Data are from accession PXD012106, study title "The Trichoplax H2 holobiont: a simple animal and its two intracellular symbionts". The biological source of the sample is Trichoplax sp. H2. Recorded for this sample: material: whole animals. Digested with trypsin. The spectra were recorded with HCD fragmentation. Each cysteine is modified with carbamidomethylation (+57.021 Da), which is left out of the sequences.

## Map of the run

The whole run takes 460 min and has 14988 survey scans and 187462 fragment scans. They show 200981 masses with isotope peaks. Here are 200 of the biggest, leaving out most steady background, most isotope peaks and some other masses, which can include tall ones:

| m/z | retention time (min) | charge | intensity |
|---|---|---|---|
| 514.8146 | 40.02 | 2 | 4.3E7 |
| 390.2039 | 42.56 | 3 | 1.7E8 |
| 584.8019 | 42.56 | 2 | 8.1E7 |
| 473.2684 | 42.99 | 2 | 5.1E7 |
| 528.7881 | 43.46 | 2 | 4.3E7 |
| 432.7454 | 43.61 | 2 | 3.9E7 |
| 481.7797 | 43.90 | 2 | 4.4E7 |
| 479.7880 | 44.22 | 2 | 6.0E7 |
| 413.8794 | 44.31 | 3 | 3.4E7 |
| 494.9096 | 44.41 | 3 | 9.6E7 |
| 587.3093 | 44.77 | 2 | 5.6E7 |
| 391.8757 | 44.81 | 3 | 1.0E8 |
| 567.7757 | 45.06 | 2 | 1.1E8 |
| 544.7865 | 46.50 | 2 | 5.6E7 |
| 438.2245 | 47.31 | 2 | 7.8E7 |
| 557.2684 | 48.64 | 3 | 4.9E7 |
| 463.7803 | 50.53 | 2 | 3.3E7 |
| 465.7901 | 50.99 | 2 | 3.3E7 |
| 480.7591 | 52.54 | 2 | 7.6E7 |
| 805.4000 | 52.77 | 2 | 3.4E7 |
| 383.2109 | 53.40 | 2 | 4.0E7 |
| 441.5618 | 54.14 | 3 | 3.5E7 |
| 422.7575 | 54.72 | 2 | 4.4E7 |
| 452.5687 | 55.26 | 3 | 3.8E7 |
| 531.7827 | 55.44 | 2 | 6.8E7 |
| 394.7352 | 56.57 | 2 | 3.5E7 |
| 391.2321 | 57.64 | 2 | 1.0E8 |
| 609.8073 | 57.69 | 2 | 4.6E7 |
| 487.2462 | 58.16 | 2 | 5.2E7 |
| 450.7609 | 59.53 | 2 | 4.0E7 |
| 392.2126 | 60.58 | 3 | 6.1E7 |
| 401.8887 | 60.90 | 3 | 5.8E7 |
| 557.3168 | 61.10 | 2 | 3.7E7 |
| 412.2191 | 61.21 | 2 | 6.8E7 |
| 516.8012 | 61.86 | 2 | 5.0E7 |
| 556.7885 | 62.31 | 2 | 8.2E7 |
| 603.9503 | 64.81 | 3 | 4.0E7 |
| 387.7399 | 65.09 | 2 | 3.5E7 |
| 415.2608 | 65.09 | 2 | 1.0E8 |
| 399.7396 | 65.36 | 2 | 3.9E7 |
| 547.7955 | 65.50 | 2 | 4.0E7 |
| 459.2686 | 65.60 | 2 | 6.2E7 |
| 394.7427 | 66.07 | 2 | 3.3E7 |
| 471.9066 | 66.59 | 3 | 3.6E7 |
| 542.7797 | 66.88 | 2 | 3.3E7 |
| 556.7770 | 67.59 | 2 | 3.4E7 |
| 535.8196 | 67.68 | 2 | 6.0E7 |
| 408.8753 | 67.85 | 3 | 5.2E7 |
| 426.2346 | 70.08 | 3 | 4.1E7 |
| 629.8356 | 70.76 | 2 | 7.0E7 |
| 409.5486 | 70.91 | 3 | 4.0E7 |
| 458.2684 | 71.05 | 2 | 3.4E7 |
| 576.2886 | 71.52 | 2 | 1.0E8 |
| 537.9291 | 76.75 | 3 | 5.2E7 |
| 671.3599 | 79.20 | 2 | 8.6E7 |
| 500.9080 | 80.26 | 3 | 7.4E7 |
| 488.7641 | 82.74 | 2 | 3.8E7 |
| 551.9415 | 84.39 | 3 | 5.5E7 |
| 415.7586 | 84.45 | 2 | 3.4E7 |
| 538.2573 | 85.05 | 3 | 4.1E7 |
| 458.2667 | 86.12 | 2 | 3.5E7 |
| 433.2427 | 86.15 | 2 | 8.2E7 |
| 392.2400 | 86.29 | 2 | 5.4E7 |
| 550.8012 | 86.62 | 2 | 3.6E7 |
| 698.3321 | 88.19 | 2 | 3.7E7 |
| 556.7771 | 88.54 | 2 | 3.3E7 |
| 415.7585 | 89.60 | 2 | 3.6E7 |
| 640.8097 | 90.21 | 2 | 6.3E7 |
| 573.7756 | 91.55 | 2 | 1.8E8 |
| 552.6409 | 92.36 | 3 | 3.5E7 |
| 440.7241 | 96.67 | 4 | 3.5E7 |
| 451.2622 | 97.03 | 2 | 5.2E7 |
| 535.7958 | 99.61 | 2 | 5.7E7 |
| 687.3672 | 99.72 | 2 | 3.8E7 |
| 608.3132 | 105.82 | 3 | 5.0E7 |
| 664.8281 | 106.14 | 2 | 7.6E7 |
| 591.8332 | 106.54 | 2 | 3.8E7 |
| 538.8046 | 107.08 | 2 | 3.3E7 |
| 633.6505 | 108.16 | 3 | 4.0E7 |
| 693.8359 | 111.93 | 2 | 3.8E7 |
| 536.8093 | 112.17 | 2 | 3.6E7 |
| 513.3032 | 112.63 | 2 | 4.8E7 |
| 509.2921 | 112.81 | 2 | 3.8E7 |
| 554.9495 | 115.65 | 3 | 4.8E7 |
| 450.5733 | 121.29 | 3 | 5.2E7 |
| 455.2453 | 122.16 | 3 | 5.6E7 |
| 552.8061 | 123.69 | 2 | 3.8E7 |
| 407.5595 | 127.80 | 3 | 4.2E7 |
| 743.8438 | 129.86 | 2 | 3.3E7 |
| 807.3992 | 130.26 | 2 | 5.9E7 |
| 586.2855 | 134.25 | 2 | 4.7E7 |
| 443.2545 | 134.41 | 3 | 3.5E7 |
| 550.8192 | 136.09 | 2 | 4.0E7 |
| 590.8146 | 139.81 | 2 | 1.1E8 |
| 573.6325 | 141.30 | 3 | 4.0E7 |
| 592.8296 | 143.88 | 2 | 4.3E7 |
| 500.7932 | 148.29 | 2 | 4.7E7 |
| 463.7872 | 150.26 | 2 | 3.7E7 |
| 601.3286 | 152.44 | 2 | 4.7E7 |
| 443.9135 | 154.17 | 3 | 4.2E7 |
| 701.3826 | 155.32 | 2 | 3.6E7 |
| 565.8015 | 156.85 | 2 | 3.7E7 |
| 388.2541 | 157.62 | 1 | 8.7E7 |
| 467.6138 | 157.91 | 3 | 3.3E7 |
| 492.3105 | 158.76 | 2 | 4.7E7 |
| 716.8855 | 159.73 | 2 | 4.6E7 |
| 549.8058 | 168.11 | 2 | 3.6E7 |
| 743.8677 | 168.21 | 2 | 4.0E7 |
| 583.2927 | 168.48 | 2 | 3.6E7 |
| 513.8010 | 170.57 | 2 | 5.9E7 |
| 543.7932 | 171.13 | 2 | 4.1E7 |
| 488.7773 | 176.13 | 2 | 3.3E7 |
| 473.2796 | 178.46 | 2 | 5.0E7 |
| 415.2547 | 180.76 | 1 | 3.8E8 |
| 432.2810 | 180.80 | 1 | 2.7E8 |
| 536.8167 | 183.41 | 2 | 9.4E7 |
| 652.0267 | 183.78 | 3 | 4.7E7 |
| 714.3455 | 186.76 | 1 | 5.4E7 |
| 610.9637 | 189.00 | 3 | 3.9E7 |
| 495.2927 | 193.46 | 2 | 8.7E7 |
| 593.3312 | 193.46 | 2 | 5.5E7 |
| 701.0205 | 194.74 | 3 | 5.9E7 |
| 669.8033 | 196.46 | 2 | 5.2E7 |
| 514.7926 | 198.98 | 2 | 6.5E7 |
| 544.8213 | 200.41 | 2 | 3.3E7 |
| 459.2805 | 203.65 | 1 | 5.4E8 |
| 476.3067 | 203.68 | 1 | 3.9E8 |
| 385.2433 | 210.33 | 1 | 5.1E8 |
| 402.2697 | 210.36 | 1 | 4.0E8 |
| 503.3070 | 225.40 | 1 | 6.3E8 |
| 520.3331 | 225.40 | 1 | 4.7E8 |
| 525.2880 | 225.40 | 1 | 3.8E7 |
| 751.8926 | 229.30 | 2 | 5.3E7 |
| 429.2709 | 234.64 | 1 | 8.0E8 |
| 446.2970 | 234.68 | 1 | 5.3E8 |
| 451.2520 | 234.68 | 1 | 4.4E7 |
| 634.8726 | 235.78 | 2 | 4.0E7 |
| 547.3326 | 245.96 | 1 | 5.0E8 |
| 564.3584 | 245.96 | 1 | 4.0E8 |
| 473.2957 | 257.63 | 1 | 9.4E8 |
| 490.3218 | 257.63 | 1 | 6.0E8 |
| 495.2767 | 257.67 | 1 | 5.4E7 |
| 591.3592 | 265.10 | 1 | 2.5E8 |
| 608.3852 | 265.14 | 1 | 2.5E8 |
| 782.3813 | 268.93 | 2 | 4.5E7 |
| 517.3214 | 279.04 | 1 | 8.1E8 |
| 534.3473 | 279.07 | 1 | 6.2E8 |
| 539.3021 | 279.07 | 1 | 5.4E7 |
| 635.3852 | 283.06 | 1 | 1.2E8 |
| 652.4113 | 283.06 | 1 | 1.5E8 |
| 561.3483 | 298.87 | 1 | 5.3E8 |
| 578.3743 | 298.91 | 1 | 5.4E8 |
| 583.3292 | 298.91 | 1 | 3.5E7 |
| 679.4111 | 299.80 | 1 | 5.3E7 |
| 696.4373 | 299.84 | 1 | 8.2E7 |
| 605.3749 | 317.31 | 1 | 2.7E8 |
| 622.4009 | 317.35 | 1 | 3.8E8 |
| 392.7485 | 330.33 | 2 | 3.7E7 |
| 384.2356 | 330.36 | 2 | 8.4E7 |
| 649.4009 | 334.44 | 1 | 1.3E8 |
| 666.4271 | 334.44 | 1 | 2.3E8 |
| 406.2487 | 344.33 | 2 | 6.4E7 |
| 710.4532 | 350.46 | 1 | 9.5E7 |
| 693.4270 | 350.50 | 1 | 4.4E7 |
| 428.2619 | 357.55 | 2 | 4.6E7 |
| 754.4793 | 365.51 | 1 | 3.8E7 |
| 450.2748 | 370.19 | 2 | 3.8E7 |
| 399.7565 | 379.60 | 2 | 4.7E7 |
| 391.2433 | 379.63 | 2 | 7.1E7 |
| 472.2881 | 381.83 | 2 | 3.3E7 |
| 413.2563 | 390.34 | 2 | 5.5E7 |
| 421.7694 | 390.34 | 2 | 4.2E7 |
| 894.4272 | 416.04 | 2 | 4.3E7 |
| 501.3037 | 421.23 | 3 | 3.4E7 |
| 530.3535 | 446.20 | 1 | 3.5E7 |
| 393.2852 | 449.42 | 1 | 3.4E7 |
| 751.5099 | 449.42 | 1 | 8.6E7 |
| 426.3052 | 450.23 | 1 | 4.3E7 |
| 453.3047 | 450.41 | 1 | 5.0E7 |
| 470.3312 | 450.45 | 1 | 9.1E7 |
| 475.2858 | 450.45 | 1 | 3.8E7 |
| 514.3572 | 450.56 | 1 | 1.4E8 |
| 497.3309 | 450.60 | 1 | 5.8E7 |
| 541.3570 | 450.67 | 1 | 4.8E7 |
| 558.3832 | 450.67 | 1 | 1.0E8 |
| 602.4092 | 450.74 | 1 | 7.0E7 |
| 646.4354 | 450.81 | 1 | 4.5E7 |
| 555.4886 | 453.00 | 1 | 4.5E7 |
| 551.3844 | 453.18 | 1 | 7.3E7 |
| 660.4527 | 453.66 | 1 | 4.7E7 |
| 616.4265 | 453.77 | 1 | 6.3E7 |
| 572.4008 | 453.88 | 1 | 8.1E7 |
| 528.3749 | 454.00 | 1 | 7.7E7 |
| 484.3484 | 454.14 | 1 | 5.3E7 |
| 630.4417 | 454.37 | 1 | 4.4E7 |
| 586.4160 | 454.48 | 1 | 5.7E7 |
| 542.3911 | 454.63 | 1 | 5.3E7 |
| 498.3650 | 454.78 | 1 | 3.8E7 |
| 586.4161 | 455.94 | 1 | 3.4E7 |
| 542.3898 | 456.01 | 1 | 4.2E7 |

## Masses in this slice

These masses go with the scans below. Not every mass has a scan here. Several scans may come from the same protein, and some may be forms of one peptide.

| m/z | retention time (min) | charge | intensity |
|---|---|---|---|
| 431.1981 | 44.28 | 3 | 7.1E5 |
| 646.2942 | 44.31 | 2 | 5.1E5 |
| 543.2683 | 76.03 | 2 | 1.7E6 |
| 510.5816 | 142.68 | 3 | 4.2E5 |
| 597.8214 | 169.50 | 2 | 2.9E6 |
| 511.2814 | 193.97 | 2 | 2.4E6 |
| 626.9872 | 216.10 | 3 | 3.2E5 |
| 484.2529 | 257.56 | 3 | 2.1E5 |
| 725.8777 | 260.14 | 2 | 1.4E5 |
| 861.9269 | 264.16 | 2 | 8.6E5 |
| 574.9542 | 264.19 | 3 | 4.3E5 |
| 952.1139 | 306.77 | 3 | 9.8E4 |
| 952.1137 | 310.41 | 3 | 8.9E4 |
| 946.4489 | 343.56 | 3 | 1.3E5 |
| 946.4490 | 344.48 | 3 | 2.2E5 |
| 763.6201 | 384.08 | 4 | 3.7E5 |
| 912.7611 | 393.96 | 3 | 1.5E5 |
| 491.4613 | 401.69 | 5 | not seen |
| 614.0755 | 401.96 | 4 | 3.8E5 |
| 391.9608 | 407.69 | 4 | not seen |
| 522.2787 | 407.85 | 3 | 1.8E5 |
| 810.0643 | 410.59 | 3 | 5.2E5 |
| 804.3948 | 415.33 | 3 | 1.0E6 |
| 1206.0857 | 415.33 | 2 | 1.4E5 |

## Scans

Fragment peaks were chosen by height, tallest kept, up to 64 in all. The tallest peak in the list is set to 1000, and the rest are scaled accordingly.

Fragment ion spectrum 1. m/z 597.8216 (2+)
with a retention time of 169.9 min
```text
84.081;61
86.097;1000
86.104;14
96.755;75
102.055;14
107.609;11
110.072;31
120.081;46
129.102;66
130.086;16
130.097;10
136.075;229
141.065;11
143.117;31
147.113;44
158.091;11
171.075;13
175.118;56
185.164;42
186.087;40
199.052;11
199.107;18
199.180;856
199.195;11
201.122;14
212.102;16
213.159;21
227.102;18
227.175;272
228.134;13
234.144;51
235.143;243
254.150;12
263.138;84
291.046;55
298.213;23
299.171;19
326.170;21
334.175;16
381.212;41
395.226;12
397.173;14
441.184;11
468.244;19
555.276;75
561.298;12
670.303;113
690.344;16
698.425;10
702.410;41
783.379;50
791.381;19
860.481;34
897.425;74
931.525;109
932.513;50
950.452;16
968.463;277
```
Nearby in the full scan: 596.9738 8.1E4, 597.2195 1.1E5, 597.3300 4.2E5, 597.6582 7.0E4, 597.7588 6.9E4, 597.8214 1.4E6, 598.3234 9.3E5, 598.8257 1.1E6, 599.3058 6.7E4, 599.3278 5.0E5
Match: LIANLDSSFSK (almost certain)
Protein: Methyltransferase type 11 domain-containing protein (TRIADDRAFT_57054, B3S0H9, Trichoplax adhaerens)
Fragment matches:
- 84.081: immonium K-NH3
- 86.097: immonium L/I
- 120.081: immonium F
- 129.102: y1-H2O
- 130.086: y1-NH3
- 147.113: y1
- 158.091: internal AN-CO
- 186.087: internal AN
- 199.180: a2
- 227.175: b2
- 228.134: internal NL
- 234.144: y2
- 298.213: b3
- 299.171: internal IAN
- 381.212: y3
- 395.226: b4-NH3
- 468.244: y4
- 555.276: y5
- 670.303: y6
- 783.379: y7
- 897.425: y8
- 950.452: y9-H2O
- 968.463: y9

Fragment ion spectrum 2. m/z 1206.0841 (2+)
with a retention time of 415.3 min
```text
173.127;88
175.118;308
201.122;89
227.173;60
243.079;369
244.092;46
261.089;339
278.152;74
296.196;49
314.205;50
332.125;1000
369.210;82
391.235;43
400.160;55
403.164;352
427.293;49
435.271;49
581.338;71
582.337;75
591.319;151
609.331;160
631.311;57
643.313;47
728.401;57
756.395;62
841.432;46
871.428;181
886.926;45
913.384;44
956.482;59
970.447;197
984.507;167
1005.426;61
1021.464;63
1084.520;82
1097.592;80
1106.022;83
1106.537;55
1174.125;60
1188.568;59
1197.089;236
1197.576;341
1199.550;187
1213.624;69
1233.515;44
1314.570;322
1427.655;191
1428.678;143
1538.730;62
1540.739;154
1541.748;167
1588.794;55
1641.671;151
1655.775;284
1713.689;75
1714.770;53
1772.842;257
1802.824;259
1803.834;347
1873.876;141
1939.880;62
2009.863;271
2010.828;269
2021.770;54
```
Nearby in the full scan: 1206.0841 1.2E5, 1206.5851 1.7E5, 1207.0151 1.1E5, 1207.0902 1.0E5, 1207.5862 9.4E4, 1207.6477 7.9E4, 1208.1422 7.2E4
Match: SILGTHFDLIDDENMQFFIR (almost certain)
Protein: Methyltransferase type 11 domain-containing protein (TRIADDRAFT_57054, B3S0H9, Trichoplax adhaerens)
Fragment matches:
- 173.127: a2
- 175.118: y1
- 201.122: b2
- 227.173: internal IL
- 244.092: internal EN
- 296.196: b3-H2O
- 314.205: b3
- 400.160: internal HFD
- 435.271: y3
- 581.338: a6
- 582.337: y4
- 591.319: b6-H2O
- 609.331: b6
- 728.401: a7
- 756.395: b7
- 841.432: y6
- 871.428: b8
- 970.447: y15^2+
- 984.507: b9
- 1084.520: y8
- 1097.592: b10
- 1106.022: y18^2+
- 1197.089: prec-H2O^2+
- 1197.576: prec-NH3^2+
- 1199.550: y9
- 1314.570: y10
- 1427.655: y11
- 1540.739: y12
- 1541.748: y12 M+1
- 1655.775: y13
- 1802.824: y14
- 1803.834: y14 M+1
- 1939.880: y15

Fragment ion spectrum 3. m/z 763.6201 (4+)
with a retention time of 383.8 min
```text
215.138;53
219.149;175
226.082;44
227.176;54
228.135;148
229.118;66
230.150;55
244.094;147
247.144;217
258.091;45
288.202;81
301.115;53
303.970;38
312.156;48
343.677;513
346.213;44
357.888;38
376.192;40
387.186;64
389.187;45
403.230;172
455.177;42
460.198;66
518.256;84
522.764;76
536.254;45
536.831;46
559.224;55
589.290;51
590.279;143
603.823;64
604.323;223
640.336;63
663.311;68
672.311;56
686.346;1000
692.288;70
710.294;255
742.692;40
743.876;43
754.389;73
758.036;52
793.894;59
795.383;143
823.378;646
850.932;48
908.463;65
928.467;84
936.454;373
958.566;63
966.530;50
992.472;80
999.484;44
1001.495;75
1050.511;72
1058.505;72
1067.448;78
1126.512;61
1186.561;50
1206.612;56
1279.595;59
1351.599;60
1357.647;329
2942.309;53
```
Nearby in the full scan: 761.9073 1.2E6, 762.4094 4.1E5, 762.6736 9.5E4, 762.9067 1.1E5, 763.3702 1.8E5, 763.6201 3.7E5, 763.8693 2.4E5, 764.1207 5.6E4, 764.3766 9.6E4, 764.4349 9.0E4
Match: GRMDYSIINEGDLTKPCTAEIPADIDR as its M+1 isotope (almost certain)
Protein: Methyltransferase type 11 domain-containing protein (TRIADDRAFT_57054, B3S0H9, Trichoplax adhaerens)
Fragment matches:
- 215.138: internal LT
- 226.082: internal NE-H2O
- 227.176: internal II
- 228.135: internal IN
- 229.118: internal DL
- 230.150: internal TK
- 244.094: internal NE
- 258.091: internal PC
- 301.115: internal NEG
- 343.677: y6^2+
- 387.186: internal GDLT
- 403.230: y3
- 460.198: b4
- 518.256: y4
- 589.290: y5
- 590.279: b10^2+
- 686.346: y6
- 692.288: b6-H2O
- 710.294: b6
- 793.894: y14^2+
- 795.383: a7
- 823.378: b7
- 908.463: a8
- 928.467: y8
- 936.454: b8
- 992.472: y18-NH3^2+
- 1050.511: b9
- 1126.512: b20^2+
- 1351.599: b12
- 1357.647: y12

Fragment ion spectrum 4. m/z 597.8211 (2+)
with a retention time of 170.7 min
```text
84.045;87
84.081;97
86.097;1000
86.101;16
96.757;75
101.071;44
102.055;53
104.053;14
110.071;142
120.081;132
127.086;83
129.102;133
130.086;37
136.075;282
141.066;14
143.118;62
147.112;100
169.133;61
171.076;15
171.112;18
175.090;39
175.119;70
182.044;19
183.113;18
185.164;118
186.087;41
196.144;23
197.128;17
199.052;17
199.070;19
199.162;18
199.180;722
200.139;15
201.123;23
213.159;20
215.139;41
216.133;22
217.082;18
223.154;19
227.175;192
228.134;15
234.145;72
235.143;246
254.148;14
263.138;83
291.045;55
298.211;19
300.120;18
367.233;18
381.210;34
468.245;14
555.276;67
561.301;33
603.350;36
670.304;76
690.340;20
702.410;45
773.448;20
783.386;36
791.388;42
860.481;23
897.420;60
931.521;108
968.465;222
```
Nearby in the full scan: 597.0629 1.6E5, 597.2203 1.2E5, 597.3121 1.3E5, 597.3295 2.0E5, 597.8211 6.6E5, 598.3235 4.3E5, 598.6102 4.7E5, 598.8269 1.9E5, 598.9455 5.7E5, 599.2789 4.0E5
The same precursor as scan 1. The peaks in common include scan 1's y2, y3, y4, y5, y6, y7, y8 and y9.
Match: LIANLDSSFSK (almost certain)
Protein: Methyltransferase type 11 domain-containing protein (TRIADDRAFT_57054, B3S0H9, Trichoplax adhaerens)
Fragment matches:
- 84.081: immonium K-NH3
- 86.097: immonium L/I
- 120.081: immonium F
- 129.102: y1-H2O
- 130.086: y1-NH3
- 147.112: y1
- 186.087: internal AN
- 199.180: a2
- 200.139: internal NL-CO
- 216.133: y2-H2O
- 227.175: b2
- 228.134: internal NL
- 234.145: y2
- 298.211: b3
- 381.210: y3
- 468.245: y4
- 555.276: y5
- 670.304: y6
- 783.386: y7
- 897.420: y8
- 968.465: y9

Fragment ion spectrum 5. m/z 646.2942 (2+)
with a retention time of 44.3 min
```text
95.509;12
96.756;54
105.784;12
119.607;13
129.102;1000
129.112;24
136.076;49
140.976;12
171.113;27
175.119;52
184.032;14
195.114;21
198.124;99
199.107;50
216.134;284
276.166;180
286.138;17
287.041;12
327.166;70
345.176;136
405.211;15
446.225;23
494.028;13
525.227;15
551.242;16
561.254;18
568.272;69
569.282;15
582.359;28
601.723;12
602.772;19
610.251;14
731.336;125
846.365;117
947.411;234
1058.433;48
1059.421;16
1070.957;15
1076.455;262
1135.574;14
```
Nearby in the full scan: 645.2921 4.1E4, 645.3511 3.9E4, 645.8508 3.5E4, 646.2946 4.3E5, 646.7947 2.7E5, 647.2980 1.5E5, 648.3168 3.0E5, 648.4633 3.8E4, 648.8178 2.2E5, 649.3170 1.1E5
Match: SKETDYYETR (almost certain)
Protein: Methyltransferase type 11 domain-containing protein (TRIADDRAFT_57054, B3S0H9, Trichoplax adhaerens)
Fragment matches:
- 129.112: immonium R
- 136.076: immonium Y
- 175.119: y1
- 198.124: b2-H2O
- 199.107: b2-NH3
- 216.134: b2
- 276.166: y2
- 327.166: b3-H2O
- 345.176: b3
- 405.211: y3
- 446.225: b4
- 551.242: y4-NH3
- 561.254: b5
- 568.272: y4
- 602.772: y9^2+
- 731.336: y5
- 846.365: y6
- 947.411: y7
- 1058.433: y8-H2O
- 1059.421: y8-NH3
- 1076.455: y8

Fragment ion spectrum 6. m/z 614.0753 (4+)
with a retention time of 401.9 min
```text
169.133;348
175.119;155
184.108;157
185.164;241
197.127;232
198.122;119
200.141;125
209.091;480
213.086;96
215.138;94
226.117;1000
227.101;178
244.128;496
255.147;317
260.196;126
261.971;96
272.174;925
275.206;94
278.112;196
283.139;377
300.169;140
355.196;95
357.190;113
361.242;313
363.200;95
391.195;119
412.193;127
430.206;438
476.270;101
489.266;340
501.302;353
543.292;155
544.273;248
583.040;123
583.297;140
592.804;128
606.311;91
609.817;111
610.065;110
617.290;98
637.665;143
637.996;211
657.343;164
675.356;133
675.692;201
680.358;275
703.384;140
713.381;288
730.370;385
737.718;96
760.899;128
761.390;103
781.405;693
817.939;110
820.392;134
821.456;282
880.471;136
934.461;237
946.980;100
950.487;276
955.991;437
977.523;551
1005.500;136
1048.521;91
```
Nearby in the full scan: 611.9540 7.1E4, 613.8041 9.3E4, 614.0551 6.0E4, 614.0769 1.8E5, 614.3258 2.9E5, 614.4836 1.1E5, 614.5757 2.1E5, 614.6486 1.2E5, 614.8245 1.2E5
Match: DKWIGGYLDKDGKPVTGFDTLK (almost certain)
Protein: Methyltransferase type 11 domain-containing protein (TRIADDRAFT_57054, B3S0H9, Trichoplax adhaerens)
Fragment matches:
- 169.133: internal PV-CO
- 197.127: internal PV
- 215.138: internal TL
- 226.117: b2-H2O
- 227.101: b2-NH3
- 244.128: b2
- 260.196: y2
- 272.174: internal WI-CO
- 278.112: internal GGY
- 300.169: internal WI
- 355.196: internal PVTG
- 357.190: internal WIG
- 361.242: y3
- 391.195: internal IGGY
- 412.193: b3-H2O
- 430.206: b3
- 476.270: y4
- 489.266: y9^2+
- 543.292: b4
- 606.311: y5-NH3
- 609.817: prec-NH3^4+
- 610.065: prec-NH3^4+ M+1
- 617.290: internal PVTGFD
- 637.665: y18^3+
- 637.996: y18^3+ M+1
- 675.356: y19^3+
- 675.692: y19^3+ M+1
- 680.358: y6
- 703.384: y13^2+
- 730.370: b13-NH3^2+
- 760.899: y14^2+
- 781.405: y7
- 820.392: b7
- 880.471: y8
- 946.980: y18-H2O^2+
- 955.991: y18^2+
- 977.523: y9

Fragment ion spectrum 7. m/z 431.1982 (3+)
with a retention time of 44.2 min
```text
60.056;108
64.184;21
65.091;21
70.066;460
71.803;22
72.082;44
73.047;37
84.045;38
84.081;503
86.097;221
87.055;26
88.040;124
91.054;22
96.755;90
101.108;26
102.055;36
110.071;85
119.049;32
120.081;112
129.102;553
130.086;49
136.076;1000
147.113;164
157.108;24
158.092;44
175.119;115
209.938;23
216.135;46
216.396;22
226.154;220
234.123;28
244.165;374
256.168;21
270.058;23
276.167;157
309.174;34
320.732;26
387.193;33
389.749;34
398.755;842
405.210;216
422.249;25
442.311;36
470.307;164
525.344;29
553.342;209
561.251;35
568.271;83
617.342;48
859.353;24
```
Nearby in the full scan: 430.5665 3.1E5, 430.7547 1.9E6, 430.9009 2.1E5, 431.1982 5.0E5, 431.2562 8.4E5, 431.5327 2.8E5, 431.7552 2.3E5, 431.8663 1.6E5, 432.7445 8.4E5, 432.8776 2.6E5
Same neutral mass as scan 5, at another charge and at about the same time. The peaks in common include scan 5's b2, b5, y1, y2, y3 and y4.
Match: SKETDYYETR (almost certain)
Protein: Methyltransferase type 11 domain-containing protein (TRIADDRAFT_57054, B3S0H9, Trichoplax adhaerens)
Fragment matches:
- 84.045: immonium E-H2O
- 84.081: immonium K-NH3
- 88.040: immonium D
- 101.108: immonium K
- 102.055: immonium E
- 136.076: immonium Y
- 157.108: y1-H2O
- 158.092: y1-NH3
- 175.119: y1
- 216.135: b2
- 276.167: y2
- 405.210: y3
- 561.251: b5
- 568.271: y4

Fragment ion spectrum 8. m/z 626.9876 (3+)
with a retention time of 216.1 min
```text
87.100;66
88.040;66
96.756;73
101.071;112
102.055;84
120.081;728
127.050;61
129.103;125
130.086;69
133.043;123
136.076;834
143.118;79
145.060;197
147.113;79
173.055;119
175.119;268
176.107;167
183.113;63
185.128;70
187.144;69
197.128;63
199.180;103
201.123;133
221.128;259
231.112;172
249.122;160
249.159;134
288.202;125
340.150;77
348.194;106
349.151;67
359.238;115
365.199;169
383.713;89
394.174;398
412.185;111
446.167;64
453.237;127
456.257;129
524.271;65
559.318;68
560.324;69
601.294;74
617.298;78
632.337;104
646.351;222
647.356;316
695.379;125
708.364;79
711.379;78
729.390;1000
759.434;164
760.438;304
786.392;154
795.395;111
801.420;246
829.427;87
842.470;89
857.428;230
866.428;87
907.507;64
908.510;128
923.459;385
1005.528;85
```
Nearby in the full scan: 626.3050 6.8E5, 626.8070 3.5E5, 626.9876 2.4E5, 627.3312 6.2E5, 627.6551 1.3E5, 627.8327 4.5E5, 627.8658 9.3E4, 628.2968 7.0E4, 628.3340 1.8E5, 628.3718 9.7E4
Match: RALDIGCAVGASSFDLAR (almost certain)
Protein: Methyltransferase type 11 domain-containing protein (TRIADDRAFT_57054, B3S0H9, Trichoplax adhaerens)
Fragment matches:
- 88.040: immonium D
- 120.081: immonium F
- 133.043: immonium C(cam)
- 175.119: y1
- 359.238: y3
- 446.167: internal DIGC
- 456.257: b4
- 708.364: y6
- 786.392: b7
- 795.395: y7
- 857.428: b8
- 866.428: y8
- 923.459: y9

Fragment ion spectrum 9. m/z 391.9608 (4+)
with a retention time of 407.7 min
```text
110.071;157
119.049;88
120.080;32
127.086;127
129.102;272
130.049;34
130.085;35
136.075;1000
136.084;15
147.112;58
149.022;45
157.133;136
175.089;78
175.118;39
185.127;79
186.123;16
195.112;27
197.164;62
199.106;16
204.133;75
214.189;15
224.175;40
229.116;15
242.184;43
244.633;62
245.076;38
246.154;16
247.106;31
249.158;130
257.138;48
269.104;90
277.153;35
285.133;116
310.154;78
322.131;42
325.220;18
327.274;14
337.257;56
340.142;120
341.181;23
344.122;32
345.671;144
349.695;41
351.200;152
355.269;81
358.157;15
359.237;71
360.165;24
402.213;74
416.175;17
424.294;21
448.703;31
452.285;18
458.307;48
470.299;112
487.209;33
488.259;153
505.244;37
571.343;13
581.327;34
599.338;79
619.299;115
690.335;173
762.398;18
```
Match: KLLDEYLAMHFGK (almost certain)
Protein: Methyltransferase type 11 domain-containing protein (TRIADDRAFT_57054, B3S0H9, Trichoplax adhaerens)
Fragment matches:
- 110.071: immonium H
- 120.080: immonium F
- 129.102: y1-H2O
- 130.085: y1-NH3
- 136.075: immonium Y
- 147.112: y1
- 157.133: internal LA-CO
- 185.127: internal LA
- 186.123: y2-H2O
- 204.133: y2
- 214.189: a2
- 224.175: b2-H2O
- 229.116: internal LD
- 242.184: b2
- 244.633: y4^2+
- 245.076: internal DE
- 249.158: internal YL-CO
- 257.138: internal HF-CO
- 269.104: internal MH
- 277.153: internal YL
- 285.133: internal HF
- 310.154: y5^2+
- 327.274: a3
- 337.257: b3-H2O
- 340.142: internal AMH
- 345.671: y6^2+
- 351.200: y3
- 355.269: b3
- 358.157: internal LDE
- 402.213: y7^2+
- 416.175: internal MHF
- 452.285: b4-H2O
- 470.299: b4
- 487.209: internal AMHF
- 488.259: y4
- 571.343: a5
- 581.327: b5-H2O
- 599.338: b5
- 619.299: y5
- 690.335: y6
- 762.398: b6

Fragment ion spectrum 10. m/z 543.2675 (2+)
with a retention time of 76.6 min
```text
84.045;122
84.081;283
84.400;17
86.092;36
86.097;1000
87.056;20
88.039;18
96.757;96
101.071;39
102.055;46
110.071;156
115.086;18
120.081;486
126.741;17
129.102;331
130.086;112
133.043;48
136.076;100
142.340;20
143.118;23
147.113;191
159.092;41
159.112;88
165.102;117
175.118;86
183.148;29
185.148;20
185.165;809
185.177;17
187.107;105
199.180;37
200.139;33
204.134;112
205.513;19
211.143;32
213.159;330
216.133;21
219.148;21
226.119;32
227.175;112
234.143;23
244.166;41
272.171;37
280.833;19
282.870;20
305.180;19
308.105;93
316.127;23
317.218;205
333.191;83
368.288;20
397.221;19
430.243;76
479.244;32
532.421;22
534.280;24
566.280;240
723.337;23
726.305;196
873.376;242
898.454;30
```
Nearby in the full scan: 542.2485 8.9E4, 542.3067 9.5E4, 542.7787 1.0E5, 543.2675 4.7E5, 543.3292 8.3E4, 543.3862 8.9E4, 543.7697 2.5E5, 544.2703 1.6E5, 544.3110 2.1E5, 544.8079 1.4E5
Match: LVFCSSSASK (almost certain)
Protein: Methyltransferase type 11 domain-containing protein (TRIADDRAFT_57054, B3S0H9, Trichoplax adhaerens)
Fragment matches:
- 84.081: immonium K-NH3
- 86.097: immonium L/I
- 120.081: immonium F
- 129.102: y1-H2O
- 130.086: y1-NH3
- 133.043: immonium C(cam)
- 147.113: y1
- 185.165: a2
- 213.159: b2
- 216.133: y2-H2O
- 234.143: y2
- 305.180: y3
- 308.105: internal FC
- 479.244: y5
- 566.280: y6
- 726.305: y7
- 873.376: y8

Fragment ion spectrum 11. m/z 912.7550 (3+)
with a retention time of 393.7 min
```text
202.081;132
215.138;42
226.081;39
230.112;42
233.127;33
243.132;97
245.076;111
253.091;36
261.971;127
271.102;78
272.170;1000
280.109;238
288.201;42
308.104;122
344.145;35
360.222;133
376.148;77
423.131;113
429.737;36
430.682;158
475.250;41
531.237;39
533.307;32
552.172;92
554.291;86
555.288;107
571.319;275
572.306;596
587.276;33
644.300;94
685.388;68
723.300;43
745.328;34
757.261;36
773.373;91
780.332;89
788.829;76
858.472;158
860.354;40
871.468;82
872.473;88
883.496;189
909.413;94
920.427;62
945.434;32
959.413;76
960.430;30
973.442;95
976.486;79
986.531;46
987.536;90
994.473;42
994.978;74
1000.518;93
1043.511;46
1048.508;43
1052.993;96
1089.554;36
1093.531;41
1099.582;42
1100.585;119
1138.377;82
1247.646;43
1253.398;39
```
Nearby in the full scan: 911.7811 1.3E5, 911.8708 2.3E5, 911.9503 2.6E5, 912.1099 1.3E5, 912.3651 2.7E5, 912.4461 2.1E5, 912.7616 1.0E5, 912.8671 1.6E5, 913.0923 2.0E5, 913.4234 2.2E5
Match: CFDEVVGIDYSQSFINACNELKK (highly likely)
Protein: Methyltransferase type 11 domain-containing protein (TRIADDRAFT_57054, B3S0H9, Trichoplax adhaerens)
Fragment matches:
- 280.109: a2
- 308.104: b2
- 423.131: b3
- 552.172: b4
- 976.486: y8
- 1043.511: y18^2+
- 1089.554: y9

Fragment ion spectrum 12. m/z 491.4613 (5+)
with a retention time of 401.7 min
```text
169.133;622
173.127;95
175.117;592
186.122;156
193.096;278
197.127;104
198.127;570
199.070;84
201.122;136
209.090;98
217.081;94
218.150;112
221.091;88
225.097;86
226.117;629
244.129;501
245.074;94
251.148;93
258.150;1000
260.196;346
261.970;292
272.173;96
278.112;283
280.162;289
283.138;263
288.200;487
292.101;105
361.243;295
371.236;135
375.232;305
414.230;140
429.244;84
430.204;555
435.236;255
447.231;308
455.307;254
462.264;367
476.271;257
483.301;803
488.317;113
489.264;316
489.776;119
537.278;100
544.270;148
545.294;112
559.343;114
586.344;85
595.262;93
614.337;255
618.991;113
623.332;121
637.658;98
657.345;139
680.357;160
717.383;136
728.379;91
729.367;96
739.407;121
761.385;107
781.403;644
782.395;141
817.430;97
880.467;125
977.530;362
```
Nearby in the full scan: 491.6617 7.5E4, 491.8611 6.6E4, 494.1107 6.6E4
Same neutral mass as scan 6, in a different charge state and at about the same time. Recurring here: scan 6's y3, y4, y6, y7, y8, y9, y9^2+ and y18^3+.
Match: DKWIGGYLDKDGKPVTGFDTLK (almost certain)
Protein: Methyltransferase type 11 domain-containing protein (TRIADDRAFT_57054, B3S0H9, Trichoplax adhaerens)
Fragment matches:
- 226.117: b2-H2O
- 244.129: b2
- 260.196: y2
- 278.112: internal GGY
- 361.243: y3
- 429.244: internal KDGK
- 430.204: b3
- 476.271: y4
- 489.264: y9^2+
- 545.294: y15^3+
- 623.332: y5
- 637.658: y18^3+
- 657.345: b6
- 680.357: y6
- 781.403: y7
- 817.430: y15^2+
- 880.467: y8
- 977.530: y9

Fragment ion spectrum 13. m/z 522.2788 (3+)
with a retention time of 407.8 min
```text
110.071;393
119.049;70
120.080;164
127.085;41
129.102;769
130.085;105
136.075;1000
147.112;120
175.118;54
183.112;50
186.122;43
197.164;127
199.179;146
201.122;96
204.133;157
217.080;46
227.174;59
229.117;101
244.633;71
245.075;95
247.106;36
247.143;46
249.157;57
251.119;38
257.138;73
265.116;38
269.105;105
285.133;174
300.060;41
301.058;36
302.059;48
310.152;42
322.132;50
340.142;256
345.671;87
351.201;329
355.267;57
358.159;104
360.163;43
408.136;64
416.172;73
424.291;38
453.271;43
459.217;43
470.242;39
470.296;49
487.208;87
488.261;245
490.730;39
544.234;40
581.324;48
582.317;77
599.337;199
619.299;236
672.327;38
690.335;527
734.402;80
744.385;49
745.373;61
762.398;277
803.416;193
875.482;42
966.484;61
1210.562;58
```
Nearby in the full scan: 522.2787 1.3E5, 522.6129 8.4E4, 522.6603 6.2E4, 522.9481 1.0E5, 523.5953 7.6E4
Same neutral mass as scan 9, at another charge and at about the same time. Recurring here: scan 9's y2, y3, y4, y4^2+, y5, y5^2+, y6 and y6^2+.
Match: KLLDEYLAMHFGK (almost certain)
Protein: Methyltransferase type 11 domain-containing protein (TRIADDRAFT_57054, B3S0H9, Trichoplax adhaerens)
Fragment matches:
- 110.071: immonium H
- 120.080: immonium F
- 129.102: y1-H2O
- 130.085: y1-NH3
- 136.075: immonium Y
- 147.112: y1
- 186.122: y2-H2O
- 199.179: internal LL-CO
- 201.122: internal LD-CO
- 204.133: y2
- 217.080: internal DE-CO
- 227.174: internal LL
- 229.117: internal LD
- 244.633: y4^2+
- 245.075: internal DE
- 257.138: internal HF-CO
- 269.105: internal MH
- 285.133: internal HF
- 310.152: y5^2+
- 340.142: internal AMH
- 345.671: y6^2+
- 351.201: y3
- 355.267: b3
- 358.159: internal LDE
- 408.136: internal DEY
- 416.172: internal MHF
- 453.271: b4-NH3
- 470.296: b4
- 487.208: internal AMHF
- 488.261: y4
- 581.324: b5-H2O
- 599.337: b5
- 619.299: y5
- 690.335: y6
- 734.402: a6
- 744.385: b6-H2O
- 745.373: b6-NH3
- 762.398: b6
- 803.416: y7
- 875.482: b7
- 966.484: y8

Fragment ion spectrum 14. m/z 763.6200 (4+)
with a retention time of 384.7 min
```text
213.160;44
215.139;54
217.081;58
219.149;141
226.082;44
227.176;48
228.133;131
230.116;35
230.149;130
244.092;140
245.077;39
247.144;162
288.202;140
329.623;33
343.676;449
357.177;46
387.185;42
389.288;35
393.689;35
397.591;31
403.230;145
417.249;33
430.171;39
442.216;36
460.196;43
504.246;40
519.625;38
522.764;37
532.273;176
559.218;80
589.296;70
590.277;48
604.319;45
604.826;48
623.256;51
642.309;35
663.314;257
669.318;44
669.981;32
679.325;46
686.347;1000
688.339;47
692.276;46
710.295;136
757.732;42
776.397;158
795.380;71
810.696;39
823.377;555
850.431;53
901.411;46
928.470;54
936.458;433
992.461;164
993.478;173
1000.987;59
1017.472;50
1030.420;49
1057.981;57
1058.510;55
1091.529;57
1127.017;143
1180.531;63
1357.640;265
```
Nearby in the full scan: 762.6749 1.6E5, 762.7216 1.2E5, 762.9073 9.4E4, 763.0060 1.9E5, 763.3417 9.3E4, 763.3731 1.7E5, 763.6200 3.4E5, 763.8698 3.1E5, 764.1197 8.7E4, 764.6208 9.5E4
Match: GRMDYSIINEGDLTKPCTAEIPADIDR as its M+1 isotope (more likely than not) or GRMDYSIIN[+0.9840]EGDLTKPCTAEIPADIDR (less likely)
Protein: Methyltransferase type 11 domain-containing protein (TRIADDRAFT_57054, B3S0H9, Trichoplax adhaerens)
Fragment matches under the best match:
- 215.139: internal LT
- 226.082: internal NE-H2O
- 227.176: internal II
- 228.133: internal IN
- 230.149: internal TK
- 244.092: internal NE
- 343.676: y6^2+
- 357.177: internal INE
- 387.185: internal GDLT
- 403.230: y3
- 460.196: b4
- 559.218: internal PCTAE
- 589.296: y5
- 590.277: b10^2+
- 623.256: b5
- 669.318: y6-NH3
- 679.325: y12^2+
- 686.347: y6
- 692.276: b6-H2O
- 710.295: b6
- 795.380: a7
- 823.377: b7
- 850.431: y15^2+
- 928.470: y8
- 936.458: b8
- 992.461: y18-NH3^2+
- 1000.987: y18^2+
- 1017.472: b18-H2O^2+
- 1357.640: y12

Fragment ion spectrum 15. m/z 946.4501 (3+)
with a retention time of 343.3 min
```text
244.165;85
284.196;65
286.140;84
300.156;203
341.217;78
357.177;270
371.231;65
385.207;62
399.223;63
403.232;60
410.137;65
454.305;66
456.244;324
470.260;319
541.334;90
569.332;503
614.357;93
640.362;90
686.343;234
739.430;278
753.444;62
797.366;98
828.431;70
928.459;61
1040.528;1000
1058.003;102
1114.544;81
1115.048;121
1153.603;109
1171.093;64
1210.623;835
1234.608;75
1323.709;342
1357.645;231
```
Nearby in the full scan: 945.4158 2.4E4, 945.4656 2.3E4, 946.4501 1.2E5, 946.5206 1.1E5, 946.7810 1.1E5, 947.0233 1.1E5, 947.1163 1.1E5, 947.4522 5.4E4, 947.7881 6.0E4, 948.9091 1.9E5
Match: MDYSIINEGDLTKPCTAEIPADIDR (highly likely)
Protein: Methyltransferase type 11 domain-containing protein (TRIADDRAFT_57054, B3S0H9, Trichoplax adhaerens)
Fragment matches:
- 286.140: y5-H2O^2+
- 403.232: y3
- 410.137: b3
- 686.343: y6
- 928.459: y8
- 1058.003: y19^2+
- 1114.544: y20^2+
- 1115.048: y20^2+ M+1
- 1171.093: y21^2+
- 1357.645: y12
Likely also present: IADVAVIGIPDVDAGELPK (2+, m/z 946.52): y2 244.165, b3 300.156, b4 399.223, b5 470.260, b6 569.332, b8 739.430, y10 1040.528, y11 1153.603, y12 1210.623, y13 1323.709

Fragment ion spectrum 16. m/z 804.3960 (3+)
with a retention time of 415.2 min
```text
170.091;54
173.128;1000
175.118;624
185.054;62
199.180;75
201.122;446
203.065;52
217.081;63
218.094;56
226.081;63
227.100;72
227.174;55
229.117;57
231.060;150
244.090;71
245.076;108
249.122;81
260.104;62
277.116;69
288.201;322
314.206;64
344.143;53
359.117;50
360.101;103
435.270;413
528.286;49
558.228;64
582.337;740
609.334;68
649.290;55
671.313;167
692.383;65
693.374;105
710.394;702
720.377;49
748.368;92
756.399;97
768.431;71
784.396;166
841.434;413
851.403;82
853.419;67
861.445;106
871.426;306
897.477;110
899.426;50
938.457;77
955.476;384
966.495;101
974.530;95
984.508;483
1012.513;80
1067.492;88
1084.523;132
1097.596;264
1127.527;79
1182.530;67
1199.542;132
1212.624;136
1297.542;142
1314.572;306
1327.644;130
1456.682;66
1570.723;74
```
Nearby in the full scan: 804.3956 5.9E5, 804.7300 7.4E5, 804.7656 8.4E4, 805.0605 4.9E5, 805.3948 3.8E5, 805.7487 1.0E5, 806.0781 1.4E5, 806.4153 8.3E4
The same neutral mass as scan 2, at another charge and at about the same time. Recurring here: that scan's b10, y1, y3, y4, y6, y8, y9 and y10.
Match: SILGTHFDLIDDENMQFFIR (almost certain)
Protein: Methyltransferase type 11 domain-containing protein (TRIADDRAFT_57054, B3S0H9, Trichoplax adhaerens)
Fragment matches:
- 173.128: a2
- 175.118: y1
- 199.180: internal IL-CO
- 201.122: b2
- 203.065: internal DD-CO
- 217.081: internal DE-CO
- 226.081: internal EN-H2O
- 227.174: internal IL
- 229.117: internal DL
- 231.060: internal DD
- 244.090: internal EN
- 245.076: internal DE
- 260.104: internal MQ
- 288.201: y2
- 314.206: b3
- 344.143: internal IDD
- 359.117: internal DEN
- 360.101: internal DDE
- 435.270: y3
- 582.337: y4
- 609.334: b6
- 693.374: y5-NH3
- 710.394: y5
- 756.399: b7
- 841.434: y6
- 853.419: b8-H2O
- 871.426: b8
- 938.457: y7-NH3
- 955.476: y7
- 966.495: b9-H2O
- 984.508: b9
- 1067.492: y8-NH3
- 1084.523: y8
- 1097.596: b10
- 1199.542: y9
- 1212.624: b11
- 1297.542: y10-NH3
- 1314.572: y10
- 1327.644: b12
- 1456.682: b13
- 1570.723: b14

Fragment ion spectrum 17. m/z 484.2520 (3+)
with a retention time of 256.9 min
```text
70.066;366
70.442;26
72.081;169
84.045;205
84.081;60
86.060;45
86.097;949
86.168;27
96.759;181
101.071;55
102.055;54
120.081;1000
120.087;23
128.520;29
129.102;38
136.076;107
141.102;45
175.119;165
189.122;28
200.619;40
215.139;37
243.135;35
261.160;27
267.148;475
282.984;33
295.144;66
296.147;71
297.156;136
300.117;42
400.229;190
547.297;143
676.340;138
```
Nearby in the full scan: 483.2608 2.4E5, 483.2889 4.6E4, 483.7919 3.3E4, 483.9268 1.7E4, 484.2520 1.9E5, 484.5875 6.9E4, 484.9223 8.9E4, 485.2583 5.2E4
Match: FFPAQALEFPQR (highly likely)
Protein: Methyltransferase type 11 domain-containing protein (TRIADDRAFT_57054, B3S0H9, Trichoplax adhaerens)
Fragment matches:
- 70.066: immonium P
- 84.045: immonium E-H2O
- 86.097: immonium L/I
- 101.071: immonium Q
- 102.055: immonium E
- 120.081: immonium F
- 175.119: y1
- 200.619: y3^2+
- 215.139: internal LE-CO
- 243.135: internal LE
- 267.148: a2
- 295.144: b2
- 297.156: internal PAQ
- 400.229: y3
- 547.297: y4
- 676.340: y5

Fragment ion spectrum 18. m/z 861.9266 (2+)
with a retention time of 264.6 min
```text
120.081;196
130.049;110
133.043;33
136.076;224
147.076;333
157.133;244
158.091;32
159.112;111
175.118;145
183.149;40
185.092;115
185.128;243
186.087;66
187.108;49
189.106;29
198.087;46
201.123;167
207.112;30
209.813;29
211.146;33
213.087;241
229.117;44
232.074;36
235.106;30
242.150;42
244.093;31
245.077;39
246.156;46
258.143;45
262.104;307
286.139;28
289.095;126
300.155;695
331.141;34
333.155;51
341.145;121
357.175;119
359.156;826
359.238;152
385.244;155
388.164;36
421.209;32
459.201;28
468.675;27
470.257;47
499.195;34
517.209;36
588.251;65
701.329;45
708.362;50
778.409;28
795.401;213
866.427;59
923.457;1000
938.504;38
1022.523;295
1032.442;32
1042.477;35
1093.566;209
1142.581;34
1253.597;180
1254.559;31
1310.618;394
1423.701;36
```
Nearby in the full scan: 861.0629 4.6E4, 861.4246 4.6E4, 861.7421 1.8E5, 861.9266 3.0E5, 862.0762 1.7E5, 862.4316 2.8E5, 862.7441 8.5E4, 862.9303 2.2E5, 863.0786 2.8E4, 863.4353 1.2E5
Relative to scan 8, this peptide measures about 156.10 Da lighter. The peaks in common include that scan's y1, y3, y6, y7, y8 and y9. Shifted by that mass: that scan's b4 to 300.155 (b3 here), b8 to 701.329 (b7 here).
Match: ALDIGCAVGASSFDLAR (almost certain)
Protein: Methyltransferase type 11 domain-containing protein (TRIADDRAFT_57054, B3S0H9, Trichoplax adhaerens)
Fragment matches:
- 120.081: immonium F
- 133.043: immonium C(cam)
- 157.133: a2
- 158.091: y1-NH3
- 175.118: y1
- 185.128: b2
- 201.123: internal LD-CO
- 207.112: internal SF-CO
- 229.117: internal LD
- 232.074: internal CA
- 235.106: internal SF
- 246.156: y2
- 286.139: internal DIG
- 289.095: internal GCA
- 300.155: b3
- 331.141: internal IGC
- 359.238: y3
- 388.164: internal GCAV
- 470.257: b5
- 701.329: b7
- 708.362: y6
- 795.401: y7
- 866.427: y8
- 923.457: y9
- 1022.523: y10
- 1093.566: y11
- 1253.597: y12
- 1310.618: y13
- 1423.701: y14

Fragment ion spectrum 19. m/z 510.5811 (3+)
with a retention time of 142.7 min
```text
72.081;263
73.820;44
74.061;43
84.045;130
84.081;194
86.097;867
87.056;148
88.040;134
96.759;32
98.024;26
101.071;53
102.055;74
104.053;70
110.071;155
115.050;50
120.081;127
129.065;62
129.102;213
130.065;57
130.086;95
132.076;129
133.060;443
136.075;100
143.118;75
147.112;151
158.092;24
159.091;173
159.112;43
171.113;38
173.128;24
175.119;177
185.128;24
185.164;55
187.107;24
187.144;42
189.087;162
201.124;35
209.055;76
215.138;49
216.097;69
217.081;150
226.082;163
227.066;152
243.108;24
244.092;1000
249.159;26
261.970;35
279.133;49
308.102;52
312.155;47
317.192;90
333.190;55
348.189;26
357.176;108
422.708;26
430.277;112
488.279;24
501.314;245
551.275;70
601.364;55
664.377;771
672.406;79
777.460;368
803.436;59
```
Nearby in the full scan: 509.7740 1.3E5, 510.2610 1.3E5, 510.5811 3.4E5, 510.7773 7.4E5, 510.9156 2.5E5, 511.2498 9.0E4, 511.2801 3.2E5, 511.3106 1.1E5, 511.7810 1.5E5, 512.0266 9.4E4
Match: NQWSVAHCTIWK (highly likely)
Protein: Methyltransferase type 11 domain-containing protein (TRIADDRAFT_57054, B3S0H9, Trichoplax adhaerens)
Fragment matches:
- 72.081: immonium V
- 74.061: y1^2+
- 84.045: immonium Q-NH3
- 84.081: immonium K-NH3
- 86.097: immonium L/I
- 87.056: a1
- 101.071: immonium Q
- 110.071: immonium H
- 129.102: y1-H2O
- 130.086: y1-NH3
- 147.112: y1
- 159.091: immonium W
- 226.082: b2-NH3
- 243.108: b2
- 333.190: y2
- 422.708: y6^2+
- 551.275: y9^2+
Likely also present: DQIYALAAR (2+, m/z 510.78): y1 175.119, b2 244.092, y3 317.192, b3 357.176, y4 430.277, y5 501.314, y6 664.377, y7 777.460

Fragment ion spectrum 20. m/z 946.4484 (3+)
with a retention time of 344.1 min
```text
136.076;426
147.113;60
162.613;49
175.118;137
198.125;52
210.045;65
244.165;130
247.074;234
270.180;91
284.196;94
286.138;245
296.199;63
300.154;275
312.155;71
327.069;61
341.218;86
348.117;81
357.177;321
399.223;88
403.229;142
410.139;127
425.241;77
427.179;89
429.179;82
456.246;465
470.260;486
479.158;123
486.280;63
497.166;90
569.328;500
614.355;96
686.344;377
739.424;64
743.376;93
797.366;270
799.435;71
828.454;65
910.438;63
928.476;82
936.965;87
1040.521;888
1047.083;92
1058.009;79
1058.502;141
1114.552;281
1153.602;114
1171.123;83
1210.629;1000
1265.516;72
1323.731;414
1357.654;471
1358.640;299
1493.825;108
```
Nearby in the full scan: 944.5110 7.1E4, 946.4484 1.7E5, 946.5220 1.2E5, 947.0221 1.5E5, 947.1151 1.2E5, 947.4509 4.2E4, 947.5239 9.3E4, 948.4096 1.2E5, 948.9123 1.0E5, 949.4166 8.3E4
Same precursor as scan 15. The peaks in common include that scan's b3, y3, y6, y8, y12, y19^2+ and y20^2+.
Match: MDYSIINEGDLTKPCTAEIPADIDR (almost certain)
Protein: Methyltransferase type 11 domain-containing protein (TRIADDRAFT_57054, B3S0H9, Trichoplax adhaerens)
Fragment matches:
- 136.076: immonium Y
- 175.118: y1
- 247.074: b2
- 286.138: internal GDL
- 341.218: internal IIN
- 357.177: internal INE
- 403.229: y3
- 410.139: b3
- 479.158: b4-H2O
- 497.166: b4
- 686.344: y6
- 743.376: y13^2+
- 799.435: y7
- 928.476: y8
- 1058.009: y19^2+
- 1058.502: y19^2+ M+1
- 1114.552: y20^2+
- 1357.654: y12
Likely also present: IADVAVIGIPDVDAGELPK (2+, m/z 946.52): y1 147.113, y2 244.165, b3 300.154, b4 399.223, b5 470.260, b6 569.328, y6 614.355, y8 828.454, y12 1210.629, y15 1493.825

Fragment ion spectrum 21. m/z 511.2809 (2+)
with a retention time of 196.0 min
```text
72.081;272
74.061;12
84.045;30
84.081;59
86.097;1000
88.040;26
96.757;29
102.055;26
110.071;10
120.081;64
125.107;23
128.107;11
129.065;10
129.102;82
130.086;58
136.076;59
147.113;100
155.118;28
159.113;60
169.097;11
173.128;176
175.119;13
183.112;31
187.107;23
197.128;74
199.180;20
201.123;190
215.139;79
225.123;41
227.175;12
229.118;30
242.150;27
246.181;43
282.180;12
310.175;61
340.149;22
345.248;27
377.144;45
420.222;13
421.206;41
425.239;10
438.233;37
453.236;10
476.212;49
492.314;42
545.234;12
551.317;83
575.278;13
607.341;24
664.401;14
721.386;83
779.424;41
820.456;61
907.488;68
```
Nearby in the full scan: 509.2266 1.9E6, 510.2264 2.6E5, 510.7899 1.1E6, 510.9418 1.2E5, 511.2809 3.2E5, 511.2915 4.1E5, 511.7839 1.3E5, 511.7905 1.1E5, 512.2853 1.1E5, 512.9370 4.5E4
Match: ELDLLQYK (almost certain)
Protein: Methyltransferase type 11 domain-containing protein (TRIADDRAFT_57054, B3S0H9, Trichoplax adhaerens)
Fragment matches:
- 84.045: immonium E-H2O
- 84.081: immonium K-NH3
- 86.097: immonium L/I
- 88.040: immonium D
- 102.055: a1
- 129.102: y1-H2O
- 130.086: y1-NH3
- 136.076: immonium Y
- 147.113: y1
- 199.180: internal LL-CO
- 215.139: a2
- 225.123: b2-H2O
- 227.175: internal LL
- 229.118: internal LD
- 242.150: internal LQ
- 310.175: y2
- 340.149: b3-H2O
- 420.222: y3-H2O
- 421.206: y3-NH3
- 438.233: y3
- 453.236: b4-H2O
- 551.317: y4
- 664.401: y5
- 779.424: y6
Likely also present: LSVNDFVVK (2+, m/z 510.79): b2 201.123, y2 246.181, y3 345.248, y4 492.314, y5 607.341, y6 721.386, y7 820.456, y8 907.488

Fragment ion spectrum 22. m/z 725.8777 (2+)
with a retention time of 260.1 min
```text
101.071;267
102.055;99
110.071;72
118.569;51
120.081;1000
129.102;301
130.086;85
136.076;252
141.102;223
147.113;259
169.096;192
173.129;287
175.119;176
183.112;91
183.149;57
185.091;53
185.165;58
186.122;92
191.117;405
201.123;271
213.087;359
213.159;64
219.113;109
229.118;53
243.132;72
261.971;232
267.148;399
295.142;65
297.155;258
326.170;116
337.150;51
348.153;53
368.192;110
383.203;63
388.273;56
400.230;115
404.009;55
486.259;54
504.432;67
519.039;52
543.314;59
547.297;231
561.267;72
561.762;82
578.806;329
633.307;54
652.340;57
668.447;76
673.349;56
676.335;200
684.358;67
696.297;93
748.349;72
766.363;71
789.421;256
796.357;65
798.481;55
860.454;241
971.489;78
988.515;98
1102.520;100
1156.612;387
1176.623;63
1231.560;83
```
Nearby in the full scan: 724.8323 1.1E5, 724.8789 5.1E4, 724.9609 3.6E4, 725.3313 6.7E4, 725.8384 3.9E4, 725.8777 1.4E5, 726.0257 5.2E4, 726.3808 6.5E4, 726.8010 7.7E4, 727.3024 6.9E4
Same neutral mass as scan 17, at another charge, but 3 min later. Shared peaks include that scan's b2, y1, y3, y4 and y5.
Match: FFPAQALEFPQR (almost certain)
Protein: Methyltransferase type 11 domain-containing protein (TRIADDRAFT_57054, B3S0H9, Trichoplax adhaerens)
Fragment matches:
- 101.071: immonium Q
- 102.055: immonium E
- 120.081: immonium F
- 175.119: y1
- 267.148: a2
- 295.142: b2
- 297.155: internal PAQ
- 368.192: internal PAQA
- 383.203: y3-NH3
- 400.230: y3
- 547.297: y4
- 578.806: y10^2+
- 652.340: y11^2+
- 676.335: y5
- 789.421: y6
- 860.454: y7
- 971.489: y8-NH3
- 988.515: y8
- 1156.612: y10

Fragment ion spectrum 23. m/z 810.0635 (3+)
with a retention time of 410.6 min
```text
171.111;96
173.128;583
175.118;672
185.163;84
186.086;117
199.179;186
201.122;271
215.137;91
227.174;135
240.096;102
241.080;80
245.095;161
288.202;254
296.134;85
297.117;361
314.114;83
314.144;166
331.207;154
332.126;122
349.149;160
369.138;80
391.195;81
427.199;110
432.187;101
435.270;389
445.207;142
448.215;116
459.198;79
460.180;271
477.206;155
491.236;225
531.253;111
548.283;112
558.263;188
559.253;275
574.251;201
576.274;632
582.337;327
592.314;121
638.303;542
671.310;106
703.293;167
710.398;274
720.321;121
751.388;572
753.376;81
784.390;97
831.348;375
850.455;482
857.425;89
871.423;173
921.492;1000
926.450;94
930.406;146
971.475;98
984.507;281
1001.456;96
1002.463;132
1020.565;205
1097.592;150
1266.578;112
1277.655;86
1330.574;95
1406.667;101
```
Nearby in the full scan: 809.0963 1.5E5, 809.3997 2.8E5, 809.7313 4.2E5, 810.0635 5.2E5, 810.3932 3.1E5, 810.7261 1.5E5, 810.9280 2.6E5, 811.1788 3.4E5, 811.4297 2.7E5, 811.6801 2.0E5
Match: SILGTHFDLIDDENM[+15.9949]QFFIR as its M+1 isotope (almost certain)
Protein: Methyltransferase type 11 domain-containing protein (TRIADDRAFT_57054, B3S0H9, Trichoplax adhaerens)
Fragment matches:
- 173.128: a2
- 175.118: y1
- 201.122: b2
- 288.202: y2
- 296.134: internal GTH
- 435.270: y3
- 582.337: y4
- 710.398: y5
- 857.425: y6
- 871.423: b8
- 971.475: y7
- 984.507: b9
- 1097.592: b10
- 1330.574: y10

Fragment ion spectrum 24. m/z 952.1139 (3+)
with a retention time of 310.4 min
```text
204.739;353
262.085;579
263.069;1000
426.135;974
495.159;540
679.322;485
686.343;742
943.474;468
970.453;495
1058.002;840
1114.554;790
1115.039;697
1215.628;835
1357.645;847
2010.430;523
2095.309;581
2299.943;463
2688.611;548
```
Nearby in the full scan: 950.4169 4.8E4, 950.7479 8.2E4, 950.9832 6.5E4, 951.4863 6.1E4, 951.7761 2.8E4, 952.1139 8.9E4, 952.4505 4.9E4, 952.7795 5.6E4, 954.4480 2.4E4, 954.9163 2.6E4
Match: M[+15.9949]DYSIINEGDLTKPCTAEIPADIDR as its M+1 isotope (highly likely)
Protein: Methyltransferase type 11 domain-containing protein (TRIADDRAFT_57054, B3S0H9, Trichoplax adhaerens)
Fragment matches:
- 262.085: internal CT
- 263.069: b2
- 426.135: b3
- 495.159: b4-H2O
- 679.322: y12^2+
- 686.343: y6
- 1058.002: y19^2+
- 1114.554: y20^2+
- 1357.645: y12

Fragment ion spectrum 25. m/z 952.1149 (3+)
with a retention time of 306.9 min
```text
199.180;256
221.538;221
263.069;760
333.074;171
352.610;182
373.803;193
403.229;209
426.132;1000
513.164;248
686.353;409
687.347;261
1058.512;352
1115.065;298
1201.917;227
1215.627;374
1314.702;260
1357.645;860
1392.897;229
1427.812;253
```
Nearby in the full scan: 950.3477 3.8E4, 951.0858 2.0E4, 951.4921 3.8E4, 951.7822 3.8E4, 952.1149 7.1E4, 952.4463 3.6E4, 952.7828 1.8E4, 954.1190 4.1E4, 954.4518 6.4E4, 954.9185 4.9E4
Match: M[+15.9949]DYSIINEGDLTKPCTAEIPADIDR as its M+1 isotope (more likely than not) or M[+15.9949]DYSIIN[+0.9840]EGDLTKPCTAEIPADIDR (less likely)
Protein: Methyltransferase type 11 domain-containing protein (TRIADDRAFT_57054, B3S0H9, Trichoplax adhaerens)
Fragment matches under the best match:
- 263.069: b2
- 403.229: y3
- 426.132: b3
- 513.164: b4
- 1357.645: y12

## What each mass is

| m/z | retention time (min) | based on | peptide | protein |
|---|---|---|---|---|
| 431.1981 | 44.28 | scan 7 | SKETDYYETR | Methyltransferase type 11 domain-containing protein (B3S0H9) |
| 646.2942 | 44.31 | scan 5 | SKETDYYETR | Methyltransferase type 11 domain-containing protein (B3S0H9) |
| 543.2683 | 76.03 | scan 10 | LVFCSSSASK | Methyltransferase type 11 domain-containing protein (B3S0H9) |
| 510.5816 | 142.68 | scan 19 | NQWSVAHCTIWK | Methyltransferase type 11 domain-containing protein (B3S0H9) |
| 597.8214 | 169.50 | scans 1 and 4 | LIANLDSSFSK | Methyltransferase type 11 domain-containing protein (B3S0H9) |
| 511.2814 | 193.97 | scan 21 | ELDLLQYK | Methyltransferase type 11 domain-containing protein (B3S0H9) |
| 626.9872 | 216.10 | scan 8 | RALDIGCAVGASSFDLAR | Methyltransferase type 11 domain-containing protein (B3S0H9) |
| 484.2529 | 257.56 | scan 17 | FFPAQALEFPQR | Methyltransferase type 11 domain-containing protein (B3S0H9) |
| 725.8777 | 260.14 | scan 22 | FFPAQALEFPQR | Methyltransferase type 11 domain-containing protein (B3S0H9) |
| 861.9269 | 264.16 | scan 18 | ALDIGCAVGASSFDLAR | Methyltransferase type 11 domain-containing protein (B3S0H9) |
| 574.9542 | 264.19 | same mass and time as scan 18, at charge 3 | ALDIGCAVGASSFDLAR | Methyltransferase type 11 domain-containing protein (B3S0H9) |
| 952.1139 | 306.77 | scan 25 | M[+15.9949]DYSIINEGDLTKPCTAEIPADIDR as its M+1 isotope (uncertain) | Methyltransferase type 11 domain-containing protein (B3S0H9) |
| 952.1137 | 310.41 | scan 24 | M[+15.9949]DYSIINEGDLTKPCTAEIPADIDR as its M+1 isotope | Methyltransferase type 11 domain-containing protein (B3S0H9) |
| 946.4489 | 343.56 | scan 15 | MDYSIINEGDLTKPCTAEIPADIDR | Methyltransferase type 11 domain-containing protein (B3S0H9) |
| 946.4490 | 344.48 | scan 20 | MDYSIINEGDLTKPCTAEIPADIDR | Methyltransferase type 11 domain-containing protein (B3S0H9) |
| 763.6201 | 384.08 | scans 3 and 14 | GRMDYSIINEGDLTKPCTAEIPADIDR as its M+1 isotope | Methyltransferase type 11 domain-containing protein (B3S0H9) |
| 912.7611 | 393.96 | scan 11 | CFDEVVGIDYSQSFINACNELKK | Methyltransferase type 11 domain-containing protein (B3S0H9) |
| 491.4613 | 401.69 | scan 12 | DKWIGGYLDKDGKPVTGFDTLK | Methyltransferase type 11 domain-containing protein (B3S0H9) |
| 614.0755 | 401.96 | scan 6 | DKWIGGYLDKDGKPVTGFDTLK | Methyltransferase type 11 domain-containing protein (B3S0H9) |
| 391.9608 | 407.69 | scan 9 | KLLDEYLAMHFGK | Methyltransferase type 11 domain-containing protein (B3S0H9) |
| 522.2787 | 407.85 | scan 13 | KLLDEYLAMHFGK | Methyltransferase type 11 domain-containing protein (B3S0H9) |
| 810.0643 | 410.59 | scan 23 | SILGTHFDLIDDENM[+15.9949]QFFIR as its M+1 isotope | Methyltransferase type 11 domain-containing protein (B3S0H9) |
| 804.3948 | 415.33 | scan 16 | SILGTHFDLIDDENMQFFIR | Methyltransferase type 11 domain-containing protein (B3S0H9) |
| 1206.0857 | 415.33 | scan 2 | SILGTHFDLIDDENMQFFIR | Methyltransferase type 11 domain-containing protein (B3S0H9) |

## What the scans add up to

- Scans 1, 2, 3, 4, 5, 6, 7, 8, 9, 10, 11, 12, 13, 14, 15, 16, 17, 18, 19, 20, 21, 22, 23, 24 and 25: 14 peptides of Methyltransferase type 11 domain-containing protein (TRIADDRAFT_57054, B3S0H9, Trichoplax adhaerens). These scans cover residues 4-14, 32-84, 100-140, 142-168, 236-277 and 283-294 of its 298 residues.